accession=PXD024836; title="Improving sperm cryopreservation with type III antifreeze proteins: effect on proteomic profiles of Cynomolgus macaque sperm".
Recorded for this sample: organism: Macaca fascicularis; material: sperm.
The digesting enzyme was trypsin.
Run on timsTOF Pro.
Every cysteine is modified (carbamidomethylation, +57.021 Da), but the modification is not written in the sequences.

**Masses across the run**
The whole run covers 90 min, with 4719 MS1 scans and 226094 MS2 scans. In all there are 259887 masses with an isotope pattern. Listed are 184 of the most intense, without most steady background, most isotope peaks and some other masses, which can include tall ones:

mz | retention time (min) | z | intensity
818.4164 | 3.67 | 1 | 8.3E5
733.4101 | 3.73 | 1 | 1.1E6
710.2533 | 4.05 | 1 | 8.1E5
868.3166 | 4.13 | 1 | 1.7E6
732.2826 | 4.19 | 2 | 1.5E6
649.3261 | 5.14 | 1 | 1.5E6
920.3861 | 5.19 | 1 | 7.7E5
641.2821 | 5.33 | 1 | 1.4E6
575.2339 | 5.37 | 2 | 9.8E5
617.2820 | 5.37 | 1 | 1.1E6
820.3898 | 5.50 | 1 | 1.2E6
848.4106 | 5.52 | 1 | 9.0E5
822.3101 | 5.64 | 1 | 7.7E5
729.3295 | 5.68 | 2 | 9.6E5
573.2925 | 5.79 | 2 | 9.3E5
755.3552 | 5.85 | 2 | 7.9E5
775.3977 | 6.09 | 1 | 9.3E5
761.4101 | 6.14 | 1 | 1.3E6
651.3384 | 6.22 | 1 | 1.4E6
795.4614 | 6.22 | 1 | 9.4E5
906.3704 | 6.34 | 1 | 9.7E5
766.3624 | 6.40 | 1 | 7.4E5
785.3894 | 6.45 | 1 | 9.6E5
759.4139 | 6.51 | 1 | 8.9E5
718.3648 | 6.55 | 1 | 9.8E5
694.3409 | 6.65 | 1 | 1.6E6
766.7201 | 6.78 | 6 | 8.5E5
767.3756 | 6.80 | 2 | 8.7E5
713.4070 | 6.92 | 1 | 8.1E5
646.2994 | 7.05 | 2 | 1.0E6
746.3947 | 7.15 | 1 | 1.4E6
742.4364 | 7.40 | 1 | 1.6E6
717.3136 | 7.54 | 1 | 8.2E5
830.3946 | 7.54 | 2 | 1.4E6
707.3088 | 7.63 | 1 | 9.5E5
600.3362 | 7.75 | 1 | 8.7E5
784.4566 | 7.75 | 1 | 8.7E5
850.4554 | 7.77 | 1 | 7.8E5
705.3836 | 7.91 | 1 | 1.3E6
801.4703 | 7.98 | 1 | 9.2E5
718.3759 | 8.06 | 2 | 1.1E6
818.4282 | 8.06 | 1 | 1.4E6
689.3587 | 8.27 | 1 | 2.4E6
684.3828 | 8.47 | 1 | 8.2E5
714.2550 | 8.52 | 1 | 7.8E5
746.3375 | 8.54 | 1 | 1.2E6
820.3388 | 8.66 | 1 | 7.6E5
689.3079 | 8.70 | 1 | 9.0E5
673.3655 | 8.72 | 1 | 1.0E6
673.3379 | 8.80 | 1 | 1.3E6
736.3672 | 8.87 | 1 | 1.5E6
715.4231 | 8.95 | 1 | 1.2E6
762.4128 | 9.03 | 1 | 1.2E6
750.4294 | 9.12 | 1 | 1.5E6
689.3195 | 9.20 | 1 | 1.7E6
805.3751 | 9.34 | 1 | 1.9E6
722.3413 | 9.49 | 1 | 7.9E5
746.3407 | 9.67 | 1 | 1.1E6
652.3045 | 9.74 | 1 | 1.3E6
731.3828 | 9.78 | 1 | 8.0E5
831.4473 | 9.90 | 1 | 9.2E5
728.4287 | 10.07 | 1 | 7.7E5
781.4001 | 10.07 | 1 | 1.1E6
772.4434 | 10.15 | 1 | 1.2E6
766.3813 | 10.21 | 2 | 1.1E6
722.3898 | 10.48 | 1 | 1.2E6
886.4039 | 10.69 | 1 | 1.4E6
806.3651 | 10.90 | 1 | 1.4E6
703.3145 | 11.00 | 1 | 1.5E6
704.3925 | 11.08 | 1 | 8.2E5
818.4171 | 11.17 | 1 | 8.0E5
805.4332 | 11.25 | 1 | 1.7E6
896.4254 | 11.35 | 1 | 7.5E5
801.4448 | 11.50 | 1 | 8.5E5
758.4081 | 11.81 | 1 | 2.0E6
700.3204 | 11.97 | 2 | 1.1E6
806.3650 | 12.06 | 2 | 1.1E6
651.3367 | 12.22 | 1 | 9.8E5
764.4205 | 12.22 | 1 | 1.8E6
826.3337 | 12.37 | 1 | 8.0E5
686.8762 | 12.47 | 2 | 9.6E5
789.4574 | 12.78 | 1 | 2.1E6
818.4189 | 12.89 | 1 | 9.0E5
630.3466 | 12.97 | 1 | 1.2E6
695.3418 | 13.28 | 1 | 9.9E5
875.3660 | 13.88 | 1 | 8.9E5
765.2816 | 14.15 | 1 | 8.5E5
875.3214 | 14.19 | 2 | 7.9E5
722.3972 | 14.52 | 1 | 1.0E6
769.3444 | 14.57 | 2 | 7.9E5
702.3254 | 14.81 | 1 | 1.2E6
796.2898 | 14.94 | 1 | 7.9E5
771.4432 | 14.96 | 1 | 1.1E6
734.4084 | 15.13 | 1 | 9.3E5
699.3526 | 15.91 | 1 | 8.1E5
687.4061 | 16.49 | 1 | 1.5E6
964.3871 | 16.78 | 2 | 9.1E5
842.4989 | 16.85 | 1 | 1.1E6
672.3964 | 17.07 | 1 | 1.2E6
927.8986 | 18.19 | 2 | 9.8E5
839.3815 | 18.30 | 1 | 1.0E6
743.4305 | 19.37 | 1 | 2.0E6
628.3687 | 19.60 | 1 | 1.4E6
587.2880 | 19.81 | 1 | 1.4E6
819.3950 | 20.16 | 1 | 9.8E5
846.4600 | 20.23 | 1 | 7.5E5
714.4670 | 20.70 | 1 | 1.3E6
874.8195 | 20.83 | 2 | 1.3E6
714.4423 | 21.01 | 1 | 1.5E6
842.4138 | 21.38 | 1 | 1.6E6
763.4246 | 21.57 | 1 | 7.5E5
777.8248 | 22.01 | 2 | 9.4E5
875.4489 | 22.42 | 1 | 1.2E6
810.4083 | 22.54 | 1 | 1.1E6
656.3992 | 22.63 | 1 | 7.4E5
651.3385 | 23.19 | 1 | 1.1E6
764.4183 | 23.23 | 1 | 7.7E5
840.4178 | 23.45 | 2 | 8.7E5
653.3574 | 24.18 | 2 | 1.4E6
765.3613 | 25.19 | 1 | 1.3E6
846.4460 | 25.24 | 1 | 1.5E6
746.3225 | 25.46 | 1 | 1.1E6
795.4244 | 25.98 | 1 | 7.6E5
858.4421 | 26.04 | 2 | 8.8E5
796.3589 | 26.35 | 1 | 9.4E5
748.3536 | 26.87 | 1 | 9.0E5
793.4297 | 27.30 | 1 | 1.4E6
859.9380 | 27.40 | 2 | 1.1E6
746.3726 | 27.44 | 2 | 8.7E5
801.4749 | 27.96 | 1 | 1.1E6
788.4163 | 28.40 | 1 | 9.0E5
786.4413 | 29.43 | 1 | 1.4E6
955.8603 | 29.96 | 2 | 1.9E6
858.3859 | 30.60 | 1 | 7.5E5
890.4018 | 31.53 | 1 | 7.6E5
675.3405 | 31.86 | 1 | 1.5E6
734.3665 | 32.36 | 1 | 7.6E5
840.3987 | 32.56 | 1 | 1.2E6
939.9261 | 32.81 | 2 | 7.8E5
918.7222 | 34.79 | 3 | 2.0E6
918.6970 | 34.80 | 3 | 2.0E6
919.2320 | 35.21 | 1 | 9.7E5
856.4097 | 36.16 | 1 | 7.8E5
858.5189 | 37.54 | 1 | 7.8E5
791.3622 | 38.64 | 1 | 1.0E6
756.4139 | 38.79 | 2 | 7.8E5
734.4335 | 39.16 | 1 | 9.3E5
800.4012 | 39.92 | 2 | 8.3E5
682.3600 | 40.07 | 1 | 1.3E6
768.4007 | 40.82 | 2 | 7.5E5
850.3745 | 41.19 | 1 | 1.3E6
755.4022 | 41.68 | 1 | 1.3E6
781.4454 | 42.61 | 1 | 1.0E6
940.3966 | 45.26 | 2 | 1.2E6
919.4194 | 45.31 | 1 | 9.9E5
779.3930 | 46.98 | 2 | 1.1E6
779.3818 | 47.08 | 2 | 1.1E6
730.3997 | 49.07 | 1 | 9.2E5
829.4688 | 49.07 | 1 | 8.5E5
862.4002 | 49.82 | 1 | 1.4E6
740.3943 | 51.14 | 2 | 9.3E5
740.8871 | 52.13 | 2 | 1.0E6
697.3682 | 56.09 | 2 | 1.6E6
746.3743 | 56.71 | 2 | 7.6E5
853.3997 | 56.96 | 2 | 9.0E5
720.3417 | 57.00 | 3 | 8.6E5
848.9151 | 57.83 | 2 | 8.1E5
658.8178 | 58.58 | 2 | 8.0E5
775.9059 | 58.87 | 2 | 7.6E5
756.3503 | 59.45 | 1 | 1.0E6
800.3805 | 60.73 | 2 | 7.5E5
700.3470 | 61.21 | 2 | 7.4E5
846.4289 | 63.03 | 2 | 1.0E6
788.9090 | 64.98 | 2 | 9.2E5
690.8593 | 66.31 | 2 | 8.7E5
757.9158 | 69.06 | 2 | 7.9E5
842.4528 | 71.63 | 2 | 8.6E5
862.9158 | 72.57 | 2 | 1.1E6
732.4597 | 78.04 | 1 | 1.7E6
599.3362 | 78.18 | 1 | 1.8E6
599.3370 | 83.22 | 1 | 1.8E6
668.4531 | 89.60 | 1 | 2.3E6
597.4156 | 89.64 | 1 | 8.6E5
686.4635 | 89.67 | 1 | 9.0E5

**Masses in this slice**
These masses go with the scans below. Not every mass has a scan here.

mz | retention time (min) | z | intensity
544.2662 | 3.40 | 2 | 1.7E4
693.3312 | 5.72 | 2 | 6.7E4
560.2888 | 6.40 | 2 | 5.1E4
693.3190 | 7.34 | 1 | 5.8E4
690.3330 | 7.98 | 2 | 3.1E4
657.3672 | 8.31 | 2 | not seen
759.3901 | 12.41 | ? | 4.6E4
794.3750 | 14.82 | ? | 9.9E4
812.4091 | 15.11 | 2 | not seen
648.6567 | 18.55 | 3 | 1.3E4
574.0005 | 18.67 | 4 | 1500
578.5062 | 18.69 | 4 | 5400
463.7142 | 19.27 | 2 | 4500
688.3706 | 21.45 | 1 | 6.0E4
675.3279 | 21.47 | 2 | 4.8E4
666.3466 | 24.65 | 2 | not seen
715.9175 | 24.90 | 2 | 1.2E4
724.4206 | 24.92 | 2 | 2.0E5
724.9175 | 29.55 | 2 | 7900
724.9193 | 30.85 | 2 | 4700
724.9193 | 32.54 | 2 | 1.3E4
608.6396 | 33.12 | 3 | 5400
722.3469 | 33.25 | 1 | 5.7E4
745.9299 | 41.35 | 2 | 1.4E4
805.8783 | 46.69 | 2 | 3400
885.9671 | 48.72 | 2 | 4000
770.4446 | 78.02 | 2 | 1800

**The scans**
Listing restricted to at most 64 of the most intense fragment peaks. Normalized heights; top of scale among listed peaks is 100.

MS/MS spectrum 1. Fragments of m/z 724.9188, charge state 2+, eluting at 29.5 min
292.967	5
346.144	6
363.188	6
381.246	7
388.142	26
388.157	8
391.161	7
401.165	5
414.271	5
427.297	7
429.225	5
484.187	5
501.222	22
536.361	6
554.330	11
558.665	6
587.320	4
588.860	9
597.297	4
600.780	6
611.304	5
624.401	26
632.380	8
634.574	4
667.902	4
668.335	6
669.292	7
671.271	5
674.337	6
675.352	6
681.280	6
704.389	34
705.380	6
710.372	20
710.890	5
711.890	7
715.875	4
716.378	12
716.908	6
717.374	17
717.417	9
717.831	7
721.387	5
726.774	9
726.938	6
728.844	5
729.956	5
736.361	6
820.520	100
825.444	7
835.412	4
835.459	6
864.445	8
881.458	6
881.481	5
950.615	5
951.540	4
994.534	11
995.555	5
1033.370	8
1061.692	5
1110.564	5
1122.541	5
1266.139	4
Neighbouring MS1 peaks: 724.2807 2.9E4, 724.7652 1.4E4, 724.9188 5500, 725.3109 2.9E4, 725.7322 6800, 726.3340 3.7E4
Labelled peaks: y4+ at 414.271, y6+ at 624.401, y8+ at 820.520, y10+ at 1061.692, y11++ at 588.860, y12++ at 632.380, y13++ at 667.902, b4+ at 388.142, b5+ at 501.222, b8+ at 825.444, b6-H2O+ at 611.304, int PLIG at 381.246
Best hit: NASN[Deamidated]LKPVPLIGPK 0.60; another sequence or form 0.40

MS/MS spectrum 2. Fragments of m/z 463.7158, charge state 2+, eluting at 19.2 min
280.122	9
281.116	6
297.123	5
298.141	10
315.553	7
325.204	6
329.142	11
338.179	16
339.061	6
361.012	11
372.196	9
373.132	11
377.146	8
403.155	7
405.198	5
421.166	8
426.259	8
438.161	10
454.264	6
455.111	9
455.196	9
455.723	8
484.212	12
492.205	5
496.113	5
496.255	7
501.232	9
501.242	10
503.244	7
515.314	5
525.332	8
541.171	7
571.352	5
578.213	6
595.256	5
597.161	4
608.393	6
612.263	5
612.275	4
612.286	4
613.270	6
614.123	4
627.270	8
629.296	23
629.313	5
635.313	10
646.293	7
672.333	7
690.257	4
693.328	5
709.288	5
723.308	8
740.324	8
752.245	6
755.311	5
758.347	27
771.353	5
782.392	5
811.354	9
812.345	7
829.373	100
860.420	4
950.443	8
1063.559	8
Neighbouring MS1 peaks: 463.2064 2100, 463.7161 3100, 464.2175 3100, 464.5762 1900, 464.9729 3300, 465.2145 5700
Labelled peaks: y2+ at 338.179, y3+ at 501.242, y4+ at 629.296, y5+ at 758.347, y6+ at 829.373, b3+ at 298.141, y3-NH3+ at 484.212, y4-NH3+ at 612.275, y5-H2O+ at 740.324, y6-H2O+ at 811.354, y6-NH3+ at 812.345, b3-H2O+ at 280.122, int AEQ at 329.142, int EQY-H2O at 403.155, int EQY at 421.166, int AEQY at 492.205
Best hit: PAEQYYR 0.99

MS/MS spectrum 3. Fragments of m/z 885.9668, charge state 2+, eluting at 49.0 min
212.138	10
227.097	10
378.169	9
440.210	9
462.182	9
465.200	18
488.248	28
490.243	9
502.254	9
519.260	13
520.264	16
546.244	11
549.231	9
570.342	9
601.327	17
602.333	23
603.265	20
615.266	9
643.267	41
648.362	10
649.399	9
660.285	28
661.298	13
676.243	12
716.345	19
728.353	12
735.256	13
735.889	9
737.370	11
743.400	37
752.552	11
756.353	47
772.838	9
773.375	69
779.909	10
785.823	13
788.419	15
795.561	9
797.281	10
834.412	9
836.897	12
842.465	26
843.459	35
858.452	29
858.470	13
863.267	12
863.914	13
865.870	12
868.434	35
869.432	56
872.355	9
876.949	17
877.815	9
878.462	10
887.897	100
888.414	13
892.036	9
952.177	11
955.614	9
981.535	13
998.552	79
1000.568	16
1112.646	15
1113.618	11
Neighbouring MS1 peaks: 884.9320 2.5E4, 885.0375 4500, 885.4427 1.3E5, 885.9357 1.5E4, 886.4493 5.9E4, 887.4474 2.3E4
Labelled peaks: y6+ at 520.264, y8+ at 788.419, y10+ at 998.552, y14++ at 743.400, b6+ at 660.285, b7+ at 773.375, y6-H2O+ at 502.254, y10-NH3+ at 981.535, b6-NH3+ at 643.267, b7-NH3+ at 756.353, b8-NH3+ at 869.432, int PYNI at 488.248, int PYNIL at 601.327
Best hit: GLDPYNILPPK[Carbamyl]GASGTK 0.30; GLDPYNILPPKGASGTK[Carbamyl] 0.10; another sequence or form 0.60
Localization is not certain.

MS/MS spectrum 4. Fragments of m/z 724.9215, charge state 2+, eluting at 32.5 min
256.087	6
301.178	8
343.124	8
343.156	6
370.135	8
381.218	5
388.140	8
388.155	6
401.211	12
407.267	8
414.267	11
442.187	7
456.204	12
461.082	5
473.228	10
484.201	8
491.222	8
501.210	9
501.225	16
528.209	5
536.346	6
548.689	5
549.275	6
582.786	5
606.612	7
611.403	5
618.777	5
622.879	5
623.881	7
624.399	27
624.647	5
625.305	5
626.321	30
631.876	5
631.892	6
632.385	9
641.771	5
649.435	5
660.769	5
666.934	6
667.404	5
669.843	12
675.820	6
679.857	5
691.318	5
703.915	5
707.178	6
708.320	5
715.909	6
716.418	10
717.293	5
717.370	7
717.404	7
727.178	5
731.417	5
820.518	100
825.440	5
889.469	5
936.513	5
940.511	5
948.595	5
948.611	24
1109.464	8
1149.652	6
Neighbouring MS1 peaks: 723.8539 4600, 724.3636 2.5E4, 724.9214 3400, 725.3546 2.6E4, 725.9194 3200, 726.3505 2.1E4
Labelled peaks: y4+ at 414.267, y6+ at 624.399, y8+ at 820.518, y9+ at 948.611, y12++ at 631.892, y13++ at 667.404, b4+ at 388.140, b5+ at 501.225, b8+ at 825.440, y12-H2O++ at 622.879, b3-H2O+ at 256.087, b4-H2O+ at 370.135, b5-NH3+ at 484.201, a5+ at 473.228, prec-H2O++ at 715.909
Best hit: N[Deamidated]ASNLKPVPLIGPK 0.95

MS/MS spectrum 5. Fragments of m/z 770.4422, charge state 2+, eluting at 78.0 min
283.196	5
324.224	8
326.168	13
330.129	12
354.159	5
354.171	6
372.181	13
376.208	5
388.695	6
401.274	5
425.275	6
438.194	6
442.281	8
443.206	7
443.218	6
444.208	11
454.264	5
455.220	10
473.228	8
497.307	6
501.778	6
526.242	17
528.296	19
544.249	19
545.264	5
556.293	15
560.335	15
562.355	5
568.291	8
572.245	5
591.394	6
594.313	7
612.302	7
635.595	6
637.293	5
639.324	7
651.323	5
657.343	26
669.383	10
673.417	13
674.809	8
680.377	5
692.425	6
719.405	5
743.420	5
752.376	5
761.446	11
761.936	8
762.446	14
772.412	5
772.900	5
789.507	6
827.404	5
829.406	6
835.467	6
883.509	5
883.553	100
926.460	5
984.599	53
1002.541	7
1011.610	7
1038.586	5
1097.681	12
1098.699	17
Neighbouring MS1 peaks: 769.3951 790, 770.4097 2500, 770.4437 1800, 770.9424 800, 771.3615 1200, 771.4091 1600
Labelled peaks: y5+ at 560.335, y6+ at 673.417, y8+ at 883.553, y8++ at 442.281, y9+ at 984.599, y10+ at 1097.681, b4+ at 443.206, b5+ at 556.293, b6+ at 657.343, y12-H2O++ at 669.383, b6-H2O+ at 639.324, a5+ at 528.296, prec-H2O++ at 761.446, prec-NH3++ at 761.936, int PLI at 324.224, int AEE at 330.129, int LTPL at 425.275
Best hit: LAEELTPLILATQK 0.90

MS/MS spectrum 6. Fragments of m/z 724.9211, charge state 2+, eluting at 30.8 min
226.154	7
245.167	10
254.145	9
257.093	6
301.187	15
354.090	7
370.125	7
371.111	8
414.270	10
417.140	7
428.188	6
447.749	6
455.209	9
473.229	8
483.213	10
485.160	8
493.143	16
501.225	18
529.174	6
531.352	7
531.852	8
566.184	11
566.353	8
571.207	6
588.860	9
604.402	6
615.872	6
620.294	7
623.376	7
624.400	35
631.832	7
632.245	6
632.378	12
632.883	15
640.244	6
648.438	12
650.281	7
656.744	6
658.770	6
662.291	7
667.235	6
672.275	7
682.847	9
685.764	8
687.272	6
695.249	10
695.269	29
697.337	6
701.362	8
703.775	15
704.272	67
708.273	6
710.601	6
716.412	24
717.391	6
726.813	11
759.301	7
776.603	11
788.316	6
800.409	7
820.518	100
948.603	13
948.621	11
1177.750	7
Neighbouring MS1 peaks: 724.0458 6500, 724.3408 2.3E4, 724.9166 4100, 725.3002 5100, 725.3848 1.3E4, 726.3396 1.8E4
The same precursor as scan 4, but 2 min earlier. A modification may sit on another residue here, which would move the fragments between the two sites. Shared peaks include scan 4's b5+, y4+, y6+, y8+ and y9+.
Labelled peaks: y3+ at 301.187, y4+ at 414.270, y6+ at 624.400, y8+ at 820.518, y9+ at 948.621, y10++ at 531.352, y11++ at 588.860, y12++ at 632.378, b5+ at 501.225, y2-H2O+ at 226.154, y12-H2O++ at 623.376, b4-H2O+ at 370.125, b4-NH3+ at 371.111, b5-H2O+ at 483.213, a5+ at 473.229, prec-NH3++ at 716.412, y10++ isotope at 531.852, y12++ isotope at 632.883
Best hit: NASN[Deamidated]LKPVPLIGPK 0.95

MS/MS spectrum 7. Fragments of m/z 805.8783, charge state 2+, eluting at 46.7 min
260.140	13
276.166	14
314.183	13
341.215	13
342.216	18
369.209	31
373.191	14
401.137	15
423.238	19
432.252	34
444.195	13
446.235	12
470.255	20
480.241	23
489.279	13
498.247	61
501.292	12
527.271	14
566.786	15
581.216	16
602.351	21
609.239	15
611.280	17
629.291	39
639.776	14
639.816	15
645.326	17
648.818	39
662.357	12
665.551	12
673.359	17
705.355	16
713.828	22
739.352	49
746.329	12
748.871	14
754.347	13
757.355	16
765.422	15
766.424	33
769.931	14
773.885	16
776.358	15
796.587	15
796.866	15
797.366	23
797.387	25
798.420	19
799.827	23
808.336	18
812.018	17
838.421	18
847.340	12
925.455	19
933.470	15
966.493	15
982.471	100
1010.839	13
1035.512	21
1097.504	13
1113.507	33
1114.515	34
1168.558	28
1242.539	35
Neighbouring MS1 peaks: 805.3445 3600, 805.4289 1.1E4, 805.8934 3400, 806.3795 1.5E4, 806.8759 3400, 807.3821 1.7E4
Labelled peaks: y2+ at 276.166, y4+ at 432.252, y6+ at 602.351, y7+ at 765.422, y8+ at 925.455, y9+ at 982.471, y10+ at 1113.507, y11+ at 1242.539, y13++ at 713.828, y14++ at 757.355, b4+ at 369.209, b5+ at 498.247, b6+ at 629.291, b5-H2O+ at 480.241, b6-H2O+ at 611.280, a4+ at 341.215, a5+ at 470.255, prec-H2O++ at 796.866, prec-NH3++ at 797.366, y10+ isotope at 1114.515
Best hit: PSLAEMGCYGLGVTR 0.99

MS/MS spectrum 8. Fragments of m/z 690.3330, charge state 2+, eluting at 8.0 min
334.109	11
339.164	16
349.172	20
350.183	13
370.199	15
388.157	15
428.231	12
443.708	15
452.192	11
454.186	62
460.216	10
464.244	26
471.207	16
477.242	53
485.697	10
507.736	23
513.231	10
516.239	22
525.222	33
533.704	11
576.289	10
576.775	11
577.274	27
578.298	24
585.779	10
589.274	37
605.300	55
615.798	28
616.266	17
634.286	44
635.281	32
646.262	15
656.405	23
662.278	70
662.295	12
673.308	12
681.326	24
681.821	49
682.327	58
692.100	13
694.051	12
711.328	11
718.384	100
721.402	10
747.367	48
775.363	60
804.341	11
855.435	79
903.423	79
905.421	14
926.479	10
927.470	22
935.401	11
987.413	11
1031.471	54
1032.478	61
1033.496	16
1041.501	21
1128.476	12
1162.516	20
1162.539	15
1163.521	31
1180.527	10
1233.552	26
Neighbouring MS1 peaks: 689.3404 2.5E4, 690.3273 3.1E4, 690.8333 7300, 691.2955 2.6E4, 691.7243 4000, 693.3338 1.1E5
Labelled peaks: y4+ at 477.242, y5+ at 605.300, y6+ at 718.384, y7+ at 855.435, y7++ at 428.231, y8+ at 926.479, y9+ at 1041.501, b3+ at 339.164, b4+ at 454.186, b5+ at 525.222, b6+ at 662.295, b7+ at 775.363, b8+ at 903.423, b9+ at 1031.471, b9++ at 516.239, b10+ at 1162.539, b11+ at 1233.552, y4-NH3+ at 460.216, y10-H2O++ at 576.289, y10-NH3++ at 576.775, b8-NH3++ at 443.708, b9-NH3++ at 507.736, a6+ at 634.286, a7+ at 747.367, prec-H2O++ at 681.326, prec-NH3++ at 681.821, int QQM at 388.157, prec-NH3++ isotope at 682.327, b9+ isotope at 1032.478
Best hit: [Glu->pyro-Glu]-EVQDAHIQQMAK 0.75; another sequence or form 0.25

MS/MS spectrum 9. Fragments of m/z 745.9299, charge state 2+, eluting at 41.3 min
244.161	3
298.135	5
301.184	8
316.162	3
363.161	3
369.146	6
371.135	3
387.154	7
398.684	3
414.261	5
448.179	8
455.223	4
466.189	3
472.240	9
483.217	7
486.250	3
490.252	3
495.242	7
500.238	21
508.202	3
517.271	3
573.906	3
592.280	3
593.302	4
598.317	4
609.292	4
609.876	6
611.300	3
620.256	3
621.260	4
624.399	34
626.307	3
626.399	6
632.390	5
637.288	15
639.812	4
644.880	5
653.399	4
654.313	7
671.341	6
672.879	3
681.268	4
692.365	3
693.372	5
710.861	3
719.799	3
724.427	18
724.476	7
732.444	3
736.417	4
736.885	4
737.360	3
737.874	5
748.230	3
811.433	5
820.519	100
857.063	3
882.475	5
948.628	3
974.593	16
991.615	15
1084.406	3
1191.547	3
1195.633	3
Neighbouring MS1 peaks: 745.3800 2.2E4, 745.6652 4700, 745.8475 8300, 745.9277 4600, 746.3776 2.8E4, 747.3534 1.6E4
Against scan 4, the neutral mass is about 42.02 Da heavier. Recurring here: scan 4's y4+, y6+ and y8+.
Labelled peaks: y2+ at 244.161, y3+ at 301.184, y4+ at 414.261, y6+ at 624.399, y8+ at 820.519, y9+ at 991.615, y11++ at 609.876, y12++ at 653.399, b4+ at 387.154, b5+ at 500.238, b6+ at 671.341, b13++ at 672.879, y9-NH3+ at 974.593, y12-NH3++ at 644.880, b4-H2O+ at 369.146, b5-NH3+ at 483.217, b6-NH3+ at 654.313
Best hit: NASNLK[Carbamyl]PVPLIGPK 0.90

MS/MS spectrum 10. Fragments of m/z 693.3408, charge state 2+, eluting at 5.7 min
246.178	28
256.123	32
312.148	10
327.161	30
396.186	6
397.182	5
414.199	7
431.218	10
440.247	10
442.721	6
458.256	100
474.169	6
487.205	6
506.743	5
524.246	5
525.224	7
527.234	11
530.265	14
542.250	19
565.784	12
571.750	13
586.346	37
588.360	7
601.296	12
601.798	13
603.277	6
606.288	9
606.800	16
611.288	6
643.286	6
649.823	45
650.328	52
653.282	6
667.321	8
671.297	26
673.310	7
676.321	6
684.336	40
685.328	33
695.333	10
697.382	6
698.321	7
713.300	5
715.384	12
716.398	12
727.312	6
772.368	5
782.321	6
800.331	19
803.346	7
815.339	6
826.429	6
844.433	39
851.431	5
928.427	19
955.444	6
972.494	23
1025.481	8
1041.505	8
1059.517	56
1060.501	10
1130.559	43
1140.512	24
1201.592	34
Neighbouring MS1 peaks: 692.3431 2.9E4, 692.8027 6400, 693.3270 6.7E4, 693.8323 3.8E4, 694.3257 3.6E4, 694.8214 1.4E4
Labelled peaks: y2+ at 246.178, y4+ at 458.256, y5+ at 586.346, y6+ at 715.384, y7+ at 844.433, y8+ at 972.494, y9+ at 1059.517, y9++ at 530.265, y10+ at 1130.559, y10++ at 565.784, y11+ at 1201.592, y11++ at 601.296, y12++ at 649.823, b3+ at 256.123, b4+ at 327.161, b5+ at 414.199, b6+ at 542.250, b7+ at 671.297, b8+ at 800.331, b9+ at 928.427, b10+ at 1025.481, b11+ at 1140.512, y4-H2O+ at 440.247, y6-H2O+ at 697.382, y7-H2O+ at 826.429, y8-NH3+ at 955.444, y9-H2O+ at 1041.505, b5-H2O+ at 396.186, b6-H2O+ at 524.246, b6-NH3+ at 525.224, b7-H2O+ at 653.282, b8-H2O+ at 782.321, b12-H2O++ at 611.288, prec-H2O++ at 684.336, y11++ isotope at 601.798, y12++ isotope at 650.328
Best hit: SPAASQEEKPDVK 0.99

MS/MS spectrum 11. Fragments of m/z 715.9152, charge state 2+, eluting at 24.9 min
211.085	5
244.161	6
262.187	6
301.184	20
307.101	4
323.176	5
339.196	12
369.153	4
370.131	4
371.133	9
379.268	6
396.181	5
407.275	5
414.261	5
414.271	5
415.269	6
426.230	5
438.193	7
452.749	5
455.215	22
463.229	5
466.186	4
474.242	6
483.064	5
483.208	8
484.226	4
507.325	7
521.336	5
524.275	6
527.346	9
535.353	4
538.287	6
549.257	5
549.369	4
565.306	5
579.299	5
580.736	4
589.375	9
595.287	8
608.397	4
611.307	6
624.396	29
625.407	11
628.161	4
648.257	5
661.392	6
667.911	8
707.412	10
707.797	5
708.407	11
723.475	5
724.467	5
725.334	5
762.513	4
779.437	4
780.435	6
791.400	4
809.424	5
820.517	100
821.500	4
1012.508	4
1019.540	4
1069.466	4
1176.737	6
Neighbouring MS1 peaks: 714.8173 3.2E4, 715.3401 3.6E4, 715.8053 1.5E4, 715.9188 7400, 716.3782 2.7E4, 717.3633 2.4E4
Labelled peaks: y2+ at 244.161, y3+ at 301.184, y4+ at 414.271, y5+ at 527.346, y6+ at 624.396, y7+ at 723.475, y8+ at 820.517, b4+ at 370.131, b5+ at 483.208, b6+ at 611.307, b9++ at 452.749, b5-NH3+ at 466.186, prec-NH3++ at 707.412
Best hit: N[Ammonia-loss]ASNLKPVPLIGPK 0.35; NASN[Ammonia-loss]LKPVPLIGPK 0.35; another sequence or form 0.30
Localization is not certain.

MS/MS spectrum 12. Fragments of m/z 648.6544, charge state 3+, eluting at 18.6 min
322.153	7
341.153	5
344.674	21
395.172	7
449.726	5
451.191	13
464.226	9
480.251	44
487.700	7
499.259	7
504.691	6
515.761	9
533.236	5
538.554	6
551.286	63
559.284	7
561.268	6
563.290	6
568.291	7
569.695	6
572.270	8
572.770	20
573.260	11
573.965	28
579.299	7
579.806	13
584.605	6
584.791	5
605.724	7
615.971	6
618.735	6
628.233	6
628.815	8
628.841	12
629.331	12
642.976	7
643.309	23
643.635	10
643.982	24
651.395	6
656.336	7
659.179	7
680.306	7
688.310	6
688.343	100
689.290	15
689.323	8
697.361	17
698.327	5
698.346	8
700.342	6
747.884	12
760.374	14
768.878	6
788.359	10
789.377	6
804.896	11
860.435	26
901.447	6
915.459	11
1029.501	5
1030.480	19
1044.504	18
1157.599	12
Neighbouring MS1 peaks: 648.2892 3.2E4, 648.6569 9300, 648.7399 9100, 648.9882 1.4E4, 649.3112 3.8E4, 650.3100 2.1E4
Labelled peaks: none made
Best hit: unassigned

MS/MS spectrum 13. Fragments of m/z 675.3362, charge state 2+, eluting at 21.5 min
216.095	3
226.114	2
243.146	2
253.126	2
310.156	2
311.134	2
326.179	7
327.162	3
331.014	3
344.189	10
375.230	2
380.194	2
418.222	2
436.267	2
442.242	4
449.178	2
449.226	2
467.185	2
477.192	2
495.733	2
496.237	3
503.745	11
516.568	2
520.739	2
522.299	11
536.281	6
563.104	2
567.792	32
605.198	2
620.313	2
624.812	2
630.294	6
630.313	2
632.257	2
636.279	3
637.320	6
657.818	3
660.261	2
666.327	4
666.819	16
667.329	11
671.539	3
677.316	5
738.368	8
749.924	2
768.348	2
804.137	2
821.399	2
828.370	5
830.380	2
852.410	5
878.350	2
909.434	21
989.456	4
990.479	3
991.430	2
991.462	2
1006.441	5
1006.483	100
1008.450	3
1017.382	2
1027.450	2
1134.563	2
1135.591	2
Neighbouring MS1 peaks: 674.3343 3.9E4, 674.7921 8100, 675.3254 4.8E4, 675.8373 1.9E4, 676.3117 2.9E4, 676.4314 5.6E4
Labelled peaks: y3+ at 375.230, y4+ at 522.299, y5+ at 637.320, y6+ at 738.368, y7+ at 852.410, y8+ at 909.434, y9+ at 1006.483, y9++ at 503.745, y10++ at 567.792, y11++ at 624.812, b2+ at 216.095, b3+ at 344.189, b8+ at 828.370, y9-NH3+ at 989.456, b3-H2O+ at 326.179, b3-NH3+ at 327.162, prec-H2O++ at 666.327, prec-NH3++ at 666.819, int PGNTDF at 632.257
Best hit: TNKPGNTDFSIR 0.99

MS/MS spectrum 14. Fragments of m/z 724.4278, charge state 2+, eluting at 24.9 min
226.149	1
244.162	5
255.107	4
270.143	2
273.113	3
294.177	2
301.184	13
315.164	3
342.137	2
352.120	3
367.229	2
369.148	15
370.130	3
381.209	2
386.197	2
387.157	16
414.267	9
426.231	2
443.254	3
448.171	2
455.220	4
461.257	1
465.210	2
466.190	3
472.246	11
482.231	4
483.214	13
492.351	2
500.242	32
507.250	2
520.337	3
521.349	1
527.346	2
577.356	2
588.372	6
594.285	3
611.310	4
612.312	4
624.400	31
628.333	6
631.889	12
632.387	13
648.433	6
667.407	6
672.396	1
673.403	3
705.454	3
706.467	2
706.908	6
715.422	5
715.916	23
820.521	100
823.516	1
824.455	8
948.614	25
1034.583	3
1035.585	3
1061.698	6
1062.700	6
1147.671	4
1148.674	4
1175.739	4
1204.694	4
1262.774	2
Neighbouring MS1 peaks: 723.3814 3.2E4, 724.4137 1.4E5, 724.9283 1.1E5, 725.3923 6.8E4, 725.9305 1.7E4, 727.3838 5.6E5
Compared with scan 6, this peptide measures about 0.99 Da lighter. Shared peaks include that scan's y3+, y4+, y6+, y8+ and y9+. Moved by the same mass, divided by the ion's charge: that scan's b5+ to 500.242, y11++ to 588.372, y12++ to 631.889.
Labelled peaks: y2+ at 244.162, y3+ at 301.184, y4+ at 414.267, y5+ at 527.346, y6+ at 624.400, y8+ at 820.521, y9+ at 948.614, y10+ at 1061.698, y11+ at 1175.739, y11++ at 588.372, y12+ at 1262.774, y12++ at 631.889, y13++ at 667.407, b4+ at 387.157, b5+ at 500.242, b6+ at 628.333, b8+ at 824.455, b9++ at 461.257, b10+ at 1034.583, b11+ at 1147.671, b12+ at 1204.694, b3-H2O+ at 255.107, b4-H2O+ at 369.148, b4-NH3+ at 370.130, b5-H2O+ at 482.231, b5-NH3+ at 483.214, b6-NH3+ at 611.310, a5+ at 472.246, prec-H2O++ at 715.422, prec-NH3++ at 715.916, int PVP at 294.177, int SNL at 315.164, int ASNL at 386.197, int SNLK at 443.254, y12++ isotope at 632.387, b10+ isotope at 1035.585, y10+ isotope at 1062.700, b11+ isotope at 1148.674
Best hit: NASNLKPVPLIGPK 0.99

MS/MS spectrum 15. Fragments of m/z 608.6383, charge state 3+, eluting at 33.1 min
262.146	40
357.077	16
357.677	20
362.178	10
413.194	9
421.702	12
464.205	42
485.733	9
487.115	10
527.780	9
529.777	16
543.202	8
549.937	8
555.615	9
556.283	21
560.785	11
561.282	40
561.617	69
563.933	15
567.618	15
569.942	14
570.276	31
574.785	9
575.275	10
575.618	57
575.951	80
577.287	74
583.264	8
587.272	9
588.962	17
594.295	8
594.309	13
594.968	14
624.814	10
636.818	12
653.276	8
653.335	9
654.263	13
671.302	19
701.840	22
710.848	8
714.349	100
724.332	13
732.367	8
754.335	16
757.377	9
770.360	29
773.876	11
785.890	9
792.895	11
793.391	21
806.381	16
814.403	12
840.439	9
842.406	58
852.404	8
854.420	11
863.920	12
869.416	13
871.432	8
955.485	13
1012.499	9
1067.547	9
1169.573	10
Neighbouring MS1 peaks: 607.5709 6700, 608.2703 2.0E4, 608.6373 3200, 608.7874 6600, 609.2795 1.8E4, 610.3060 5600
Labelled peaks: y2+ at 262.146, y4+ at 464.205, y5+ at 577.287, y6+ at 714.349, y6++ at 357.677, y7+ at 842.406, y7++ at 421.702, y8+ at 955.485, y9++ at 527.780, y10+ at 1169.573, y13++ at 785.890, y14++ at 814.403, y15+++ at 575.618, b7+ at 770.360, b8+ at 869.416, y7-NH3++ at 413.194, y15-NH3++ at 854.420, b8-NH3+ at 852.404, y15+++ isotope at 575.951
Best hit: VPGK[Carbamyl]ETDVLQHLSDSR 0.65; [Carbamyl]-VPGKETDVLQHLSDSR 0.10; another sequence or form 0.25
Localization is not certain.

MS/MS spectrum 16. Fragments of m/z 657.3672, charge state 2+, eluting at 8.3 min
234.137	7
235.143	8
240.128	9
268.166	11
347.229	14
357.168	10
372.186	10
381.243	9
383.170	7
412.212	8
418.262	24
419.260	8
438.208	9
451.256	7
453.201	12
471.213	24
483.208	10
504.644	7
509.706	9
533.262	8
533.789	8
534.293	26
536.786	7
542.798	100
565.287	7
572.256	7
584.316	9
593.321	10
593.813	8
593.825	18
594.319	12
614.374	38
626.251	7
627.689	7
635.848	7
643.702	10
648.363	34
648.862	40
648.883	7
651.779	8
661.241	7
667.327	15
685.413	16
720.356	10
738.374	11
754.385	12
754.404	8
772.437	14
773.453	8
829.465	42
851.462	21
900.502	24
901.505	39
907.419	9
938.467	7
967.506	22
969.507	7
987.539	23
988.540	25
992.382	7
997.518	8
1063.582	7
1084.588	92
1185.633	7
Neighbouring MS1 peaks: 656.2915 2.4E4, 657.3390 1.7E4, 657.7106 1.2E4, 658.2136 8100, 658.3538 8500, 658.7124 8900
Labelled peaks: y3+ at 347.229, y4+ at 418.262, y6+ at 614.374, y7+ at 685.413, y8+ at 772.437, y9+ at 829.465, y10+ at 900.502, y11+ at 987.539, y12+ at 1084.588, y12++ at 542.798, y13+ at 1185.633, y13++ at 593.321, b11+ at 967.506, b13++ at 584.316, y12-H2O++ at 533.789, prec-H2O++ at 648.363, prec-NH3++ at 648.862, int PVAL at 381.243, int PSAGSA at 471.213, y11+ isotope at 988.540
Best hit: KTPSAGSAPVALSK 0.99

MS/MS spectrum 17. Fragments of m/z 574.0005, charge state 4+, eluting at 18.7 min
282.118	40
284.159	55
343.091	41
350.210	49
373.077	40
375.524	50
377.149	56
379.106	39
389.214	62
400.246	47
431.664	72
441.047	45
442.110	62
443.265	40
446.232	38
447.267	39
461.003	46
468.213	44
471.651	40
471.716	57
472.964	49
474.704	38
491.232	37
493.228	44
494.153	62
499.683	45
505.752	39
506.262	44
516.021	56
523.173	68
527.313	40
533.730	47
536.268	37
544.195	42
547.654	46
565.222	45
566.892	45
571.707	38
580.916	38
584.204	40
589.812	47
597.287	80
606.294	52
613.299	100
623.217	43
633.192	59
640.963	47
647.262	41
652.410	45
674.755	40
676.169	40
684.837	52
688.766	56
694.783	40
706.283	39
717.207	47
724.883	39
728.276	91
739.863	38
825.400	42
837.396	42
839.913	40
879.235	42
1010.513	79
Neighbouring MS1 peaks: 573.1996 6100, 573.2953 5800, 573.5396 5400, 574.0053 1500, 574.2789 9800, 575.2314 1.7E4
Labelled peaks: none made
Best hit: unassigned

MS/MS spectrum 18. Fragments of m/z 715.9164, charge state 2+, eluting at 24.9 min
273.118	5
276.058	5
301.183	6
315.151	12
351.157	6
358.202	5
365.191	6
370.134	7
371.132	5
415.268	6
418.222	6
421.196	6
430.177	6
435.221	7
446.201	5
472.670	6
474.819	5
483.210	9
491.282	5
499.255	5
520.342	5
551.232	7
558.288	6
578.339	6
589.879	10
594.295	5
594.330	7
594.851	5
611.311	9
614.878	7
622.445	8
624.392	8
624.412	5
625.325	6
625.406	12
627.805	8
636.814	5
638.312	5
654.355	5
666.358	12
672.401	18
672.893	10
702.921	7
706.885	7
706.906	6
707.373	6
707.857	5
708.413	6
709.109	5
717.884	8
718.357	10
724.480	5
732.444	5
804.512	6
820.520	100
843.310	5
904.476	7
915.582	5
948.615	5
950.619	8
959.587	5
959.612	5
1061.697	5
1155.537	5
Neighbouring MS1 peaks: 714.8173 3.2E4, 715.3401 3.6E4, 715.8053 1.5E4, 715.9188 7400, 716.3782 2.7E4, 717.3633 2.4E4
Compared with scan 14, this peptide measures about 17.02 Da lighter. The peaks in common include that scan's y3+, y6+, y8+, y9+ and y10+. Shifted by that mass: that scan's b4+ to 370.134, b5+ to 483.210, b6+ to 611.311.
Labelled peaks: y3+ at 301.183, y6+ at 624.412, y8+ at 820.520, y9+ at 948.615, y9++ at 474.819, y10+ at 1061.697, b3+ at 273.118, b4+ at 370.134, b5+ at 483.210, b6+ at 611.311, b9+ at 904.476, b12++ at 594.330, y12-NH3++ at 614.878, b6-NH3+ at 594.295, prec-H2O++ at 706.906, int PVPLI at 520.342
Best hit: NASN[Ammonia-loss]LKPVPLIGPK 0.55; N[Ammonia-loss]ASNLKPVPLIGPK 0.15; another sequence or form 0.30
Localization is not certain.

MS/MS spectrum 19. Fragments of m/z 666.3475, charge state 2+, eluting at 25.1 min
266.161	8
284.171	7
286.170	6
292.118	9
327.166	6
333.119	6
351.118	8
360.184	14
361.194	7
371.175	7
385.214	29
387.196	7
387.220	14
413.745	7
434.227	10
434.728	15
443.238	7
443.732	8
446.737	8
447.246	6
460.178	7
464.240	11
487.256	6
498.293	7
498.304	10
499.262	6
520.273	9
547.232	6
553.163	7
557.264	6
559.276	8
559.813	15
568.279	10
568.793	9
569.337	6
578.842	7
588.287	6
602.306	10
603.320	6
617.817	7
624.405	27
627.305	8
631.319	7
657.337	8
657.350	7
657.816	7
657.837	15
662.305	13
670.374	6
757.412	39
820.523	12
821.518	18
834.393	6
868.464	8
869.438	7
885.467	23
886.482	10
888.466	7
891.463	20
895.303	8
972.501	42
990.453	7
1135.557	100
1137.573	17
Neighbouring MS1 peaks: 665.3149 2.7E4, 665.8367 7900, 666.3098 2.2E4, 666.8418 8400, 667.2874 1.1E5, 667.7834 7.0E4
Labelled peaks: y2+ at 284.171, y3+ at 385.214, y4+ at 498.304, y5+ at 569.337, y6+ at 670.374, y7+ at 757.412, y8+ at 885.467, y8++ at 443.238, y9+ at 972.501, y10+ at 1135.557, y10++ at 568.279, y11++ at 617.817, b3+ at 360.184, b6+ at 662.305, b8+ at 834.393, y8-H2O++ at 434.227, y8-NH3++ at 434.728, y10-H2O++ at 559.276, b5-H2O+ at 557.264, prec-H2O++ at 657.337, prec-NH3++ at 657.837, int TALT at 387.220
Best hit: PVYSQSTALTHK 0.99

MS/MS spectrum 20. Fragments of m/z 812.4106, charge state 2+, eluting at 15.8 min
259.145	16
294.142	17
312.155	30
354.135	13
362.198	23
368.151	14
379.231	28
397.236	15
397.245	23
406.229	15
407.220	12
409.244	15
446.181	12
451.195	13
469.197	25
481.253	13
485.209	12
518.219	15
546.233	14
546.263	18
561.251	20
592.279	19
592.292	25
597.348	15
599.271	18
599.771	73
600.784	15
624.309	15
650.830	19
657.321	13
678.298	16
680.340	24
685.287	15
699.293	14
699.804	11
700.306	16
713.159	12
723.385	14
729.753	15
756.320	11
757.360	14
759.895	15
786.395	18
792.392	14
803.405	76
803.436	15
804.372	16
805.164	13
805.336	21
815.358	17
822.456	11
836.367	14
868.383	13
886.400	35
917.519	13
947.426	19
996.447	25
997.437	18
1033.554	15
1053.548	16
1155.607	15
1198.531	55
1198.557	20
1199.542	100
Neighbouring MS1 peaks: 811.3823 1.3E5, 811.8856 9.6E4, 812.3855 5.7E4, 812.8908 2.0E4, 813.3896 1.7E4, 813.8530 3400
Labelled peaks: y4+ at 406.229, y6+ at 592.292, y9+ at 917.519, y11+ at 1155.607, b3+ at 368.151, b4+ at 469.197, b4-H2O+ at 451.195, prec-H2O++ at 803.405
Best hit: EHTTHTLLVGESATK 0.30; another sequence or form 0.70

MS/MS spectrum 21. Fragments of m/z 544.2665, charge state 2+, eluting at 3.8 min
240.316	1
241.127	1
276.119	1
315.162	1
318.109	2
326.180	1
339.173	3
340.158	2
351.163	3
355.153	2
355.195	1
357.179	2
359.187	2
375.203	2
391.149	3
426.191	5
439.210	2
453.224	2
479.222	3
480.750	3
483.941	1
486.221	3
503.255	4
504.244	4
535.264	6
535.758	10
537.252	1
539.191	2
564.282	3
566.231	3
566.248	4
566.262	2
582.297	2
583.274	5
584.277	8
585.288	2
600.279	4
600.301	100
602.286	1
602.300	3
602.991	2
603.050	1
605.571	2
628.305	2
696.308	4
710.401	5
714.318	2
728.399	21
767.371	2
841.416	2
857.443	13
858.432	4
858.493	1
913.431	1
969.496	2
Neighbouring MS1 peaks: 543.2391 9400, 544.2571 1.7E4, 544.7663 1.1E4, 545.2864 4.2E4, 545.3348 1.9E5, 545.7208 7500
Labelled peaks: y4+ at 503.255, y5+ at 600.301, y6+ at 728.399, y7+ at 857.443, b5+ at 585.288, b6+ at 714.318, b8+ at 913.431, y4-NH3+ at 486.221, y5-H2O+ at 582.297, y5-NH3+ at 583.274, y6-H2O+ at 710.401, b6-H2O+ at 696.308, prec-H2O++ at 535.264, prec-NH3++ at 535.758, int EKP at 355.195
Best hit: ETEKPEQAR 0.99

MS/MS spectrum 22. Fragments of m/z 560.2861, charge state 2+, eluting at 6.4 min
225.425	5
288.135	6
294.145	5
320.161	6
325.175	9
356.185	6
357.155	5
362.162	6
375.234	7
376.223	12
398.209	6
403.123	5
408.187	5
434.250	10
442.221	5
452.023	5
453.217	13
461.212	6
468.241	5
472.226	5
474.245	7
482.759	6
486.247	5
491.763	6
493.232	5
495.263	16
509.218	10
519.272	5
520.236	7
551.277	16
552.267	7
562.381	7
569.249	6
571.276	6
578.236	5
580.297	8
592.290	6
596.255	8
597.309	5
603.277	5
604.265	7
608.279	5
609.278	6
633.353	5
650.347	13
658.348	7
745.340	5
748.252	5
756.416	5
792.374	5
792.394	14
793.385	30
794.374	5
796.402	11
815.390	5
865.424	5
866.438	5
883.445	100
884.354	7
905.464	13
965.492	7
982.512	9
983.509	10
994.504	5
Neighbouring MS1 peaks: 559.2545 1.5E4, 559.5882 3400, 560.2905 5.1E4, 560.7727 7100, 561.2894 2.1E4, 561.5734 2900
Labelled peaks: y3+ at 375.234, y5++ at 325.175, y6+ at 796.402, y7+ at 883.445, y7++ at 442.221, y8+ at 982.512, y8++ at 491.763, b5+ at 608.279, b6+ at 745.340, y4-NH3+ at 495.263, y7-H2O+ at 865.424, y7-NH3+ at 866.438, y8-NH3+ at 965.492, y8-H2O++ at 482.759, b4-H2O+ at 453.217, a5+ at 580.297, prec-H2O++ at 551.277, int SFHH at 509.218, y8+ isotope at 983.509
Best hit: HVSFHHSIR 0.95

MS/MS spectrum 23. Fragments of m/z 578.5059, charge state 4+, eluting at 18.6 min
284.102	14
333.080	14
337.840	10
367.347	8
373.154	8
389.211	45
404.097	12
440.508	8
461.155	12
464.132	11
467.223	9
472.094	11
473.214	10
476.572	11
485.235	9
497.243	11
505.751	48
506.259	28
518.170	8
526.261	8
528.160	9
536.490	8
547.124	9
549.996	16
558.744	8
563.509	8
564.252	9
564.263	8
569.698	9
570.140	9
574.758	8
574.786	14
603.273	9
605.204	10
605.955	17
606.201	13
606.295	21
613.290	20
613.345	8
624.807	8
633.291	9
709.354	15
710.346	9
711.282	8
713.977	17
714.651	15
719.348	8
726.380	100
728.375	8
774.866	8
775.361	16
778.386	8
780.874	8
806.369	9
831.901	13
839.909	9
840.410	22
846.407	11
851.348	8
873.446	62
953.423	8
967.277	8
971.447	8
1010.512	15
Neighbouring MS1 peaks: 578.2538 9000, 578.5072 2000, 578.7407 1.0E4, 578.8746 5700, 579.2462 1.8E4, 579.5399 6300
Labelled peaks: y3+ at 389.211, y6+ at 726.380, y7+ at 873.446, y8+ at 1010.512, y8++ at 505.751, y10++ at 624.807, y14++ at 839.909, y15+++ at 605.955, b3+ at 333.080, y6-NH3+ at 709.354, y8-NH3++ at 497.243, int CYH at 461.155, y15+++ isotope at 606.295
Best hit: DGCYHLETSTHHFLSHVDR 0.90

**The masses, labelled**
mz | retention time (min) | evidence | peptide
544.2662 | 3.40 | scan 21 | ETEKPEQAR
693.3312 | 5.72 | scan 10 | SPAASQEEKPDVK
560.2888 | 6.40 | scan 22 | HVSFHHSIR
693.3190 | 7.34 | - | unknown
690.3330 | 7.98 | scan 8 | [Glu->pyro-Glu]-EVQDAHIQQMAK (uncertain)
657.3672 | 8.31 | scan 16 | KTPSAGSAPVALSK
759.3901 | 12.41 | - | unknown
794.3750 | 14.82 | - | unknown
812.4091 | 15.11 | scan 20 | EHTTHTLLVGESATK (only a guess)
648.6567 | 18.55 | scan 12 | unknown
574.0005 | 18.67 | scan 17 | unknown
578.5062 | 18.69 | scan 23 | DGCYHLETSTHHFLSHVDR
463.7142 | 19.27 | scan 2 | PAEQYYR
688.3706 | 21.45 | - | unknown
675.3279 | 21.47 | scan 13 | TNKPGNTDFSIR
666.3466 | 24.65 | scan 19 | PVYSQSTALTHK
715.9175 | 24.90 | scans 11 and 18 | NASN[Ammonia-loss]LKPVPLIGPK (uncertain)
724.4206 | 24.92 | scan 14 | NASNLKPVPLIGPK
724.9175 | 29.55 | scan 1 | NASN[Deamidated]LKPVPLIGPK (uncertain)
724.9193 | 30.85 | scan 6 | NASN[Deamidated]LKPVPLIGPK
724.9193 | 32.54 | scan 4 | N[Deamidated]ASNLKPVPLIGPK
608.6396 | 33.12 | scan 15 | VPGK[Carbamyl]ETDVLQHLSDSR (uncertain)
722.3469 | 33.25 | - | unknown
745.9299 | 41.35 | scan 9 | NASNLK[Carbamyl]PVPLIGPK
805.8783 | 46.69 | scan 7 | PSLAEMGCYGLGVTR
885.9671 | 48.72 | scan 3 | GLDPYNILPPK[Carbamyl]GASGTK (only a guess)
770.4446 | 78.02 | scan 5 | LAEELTPLILATQK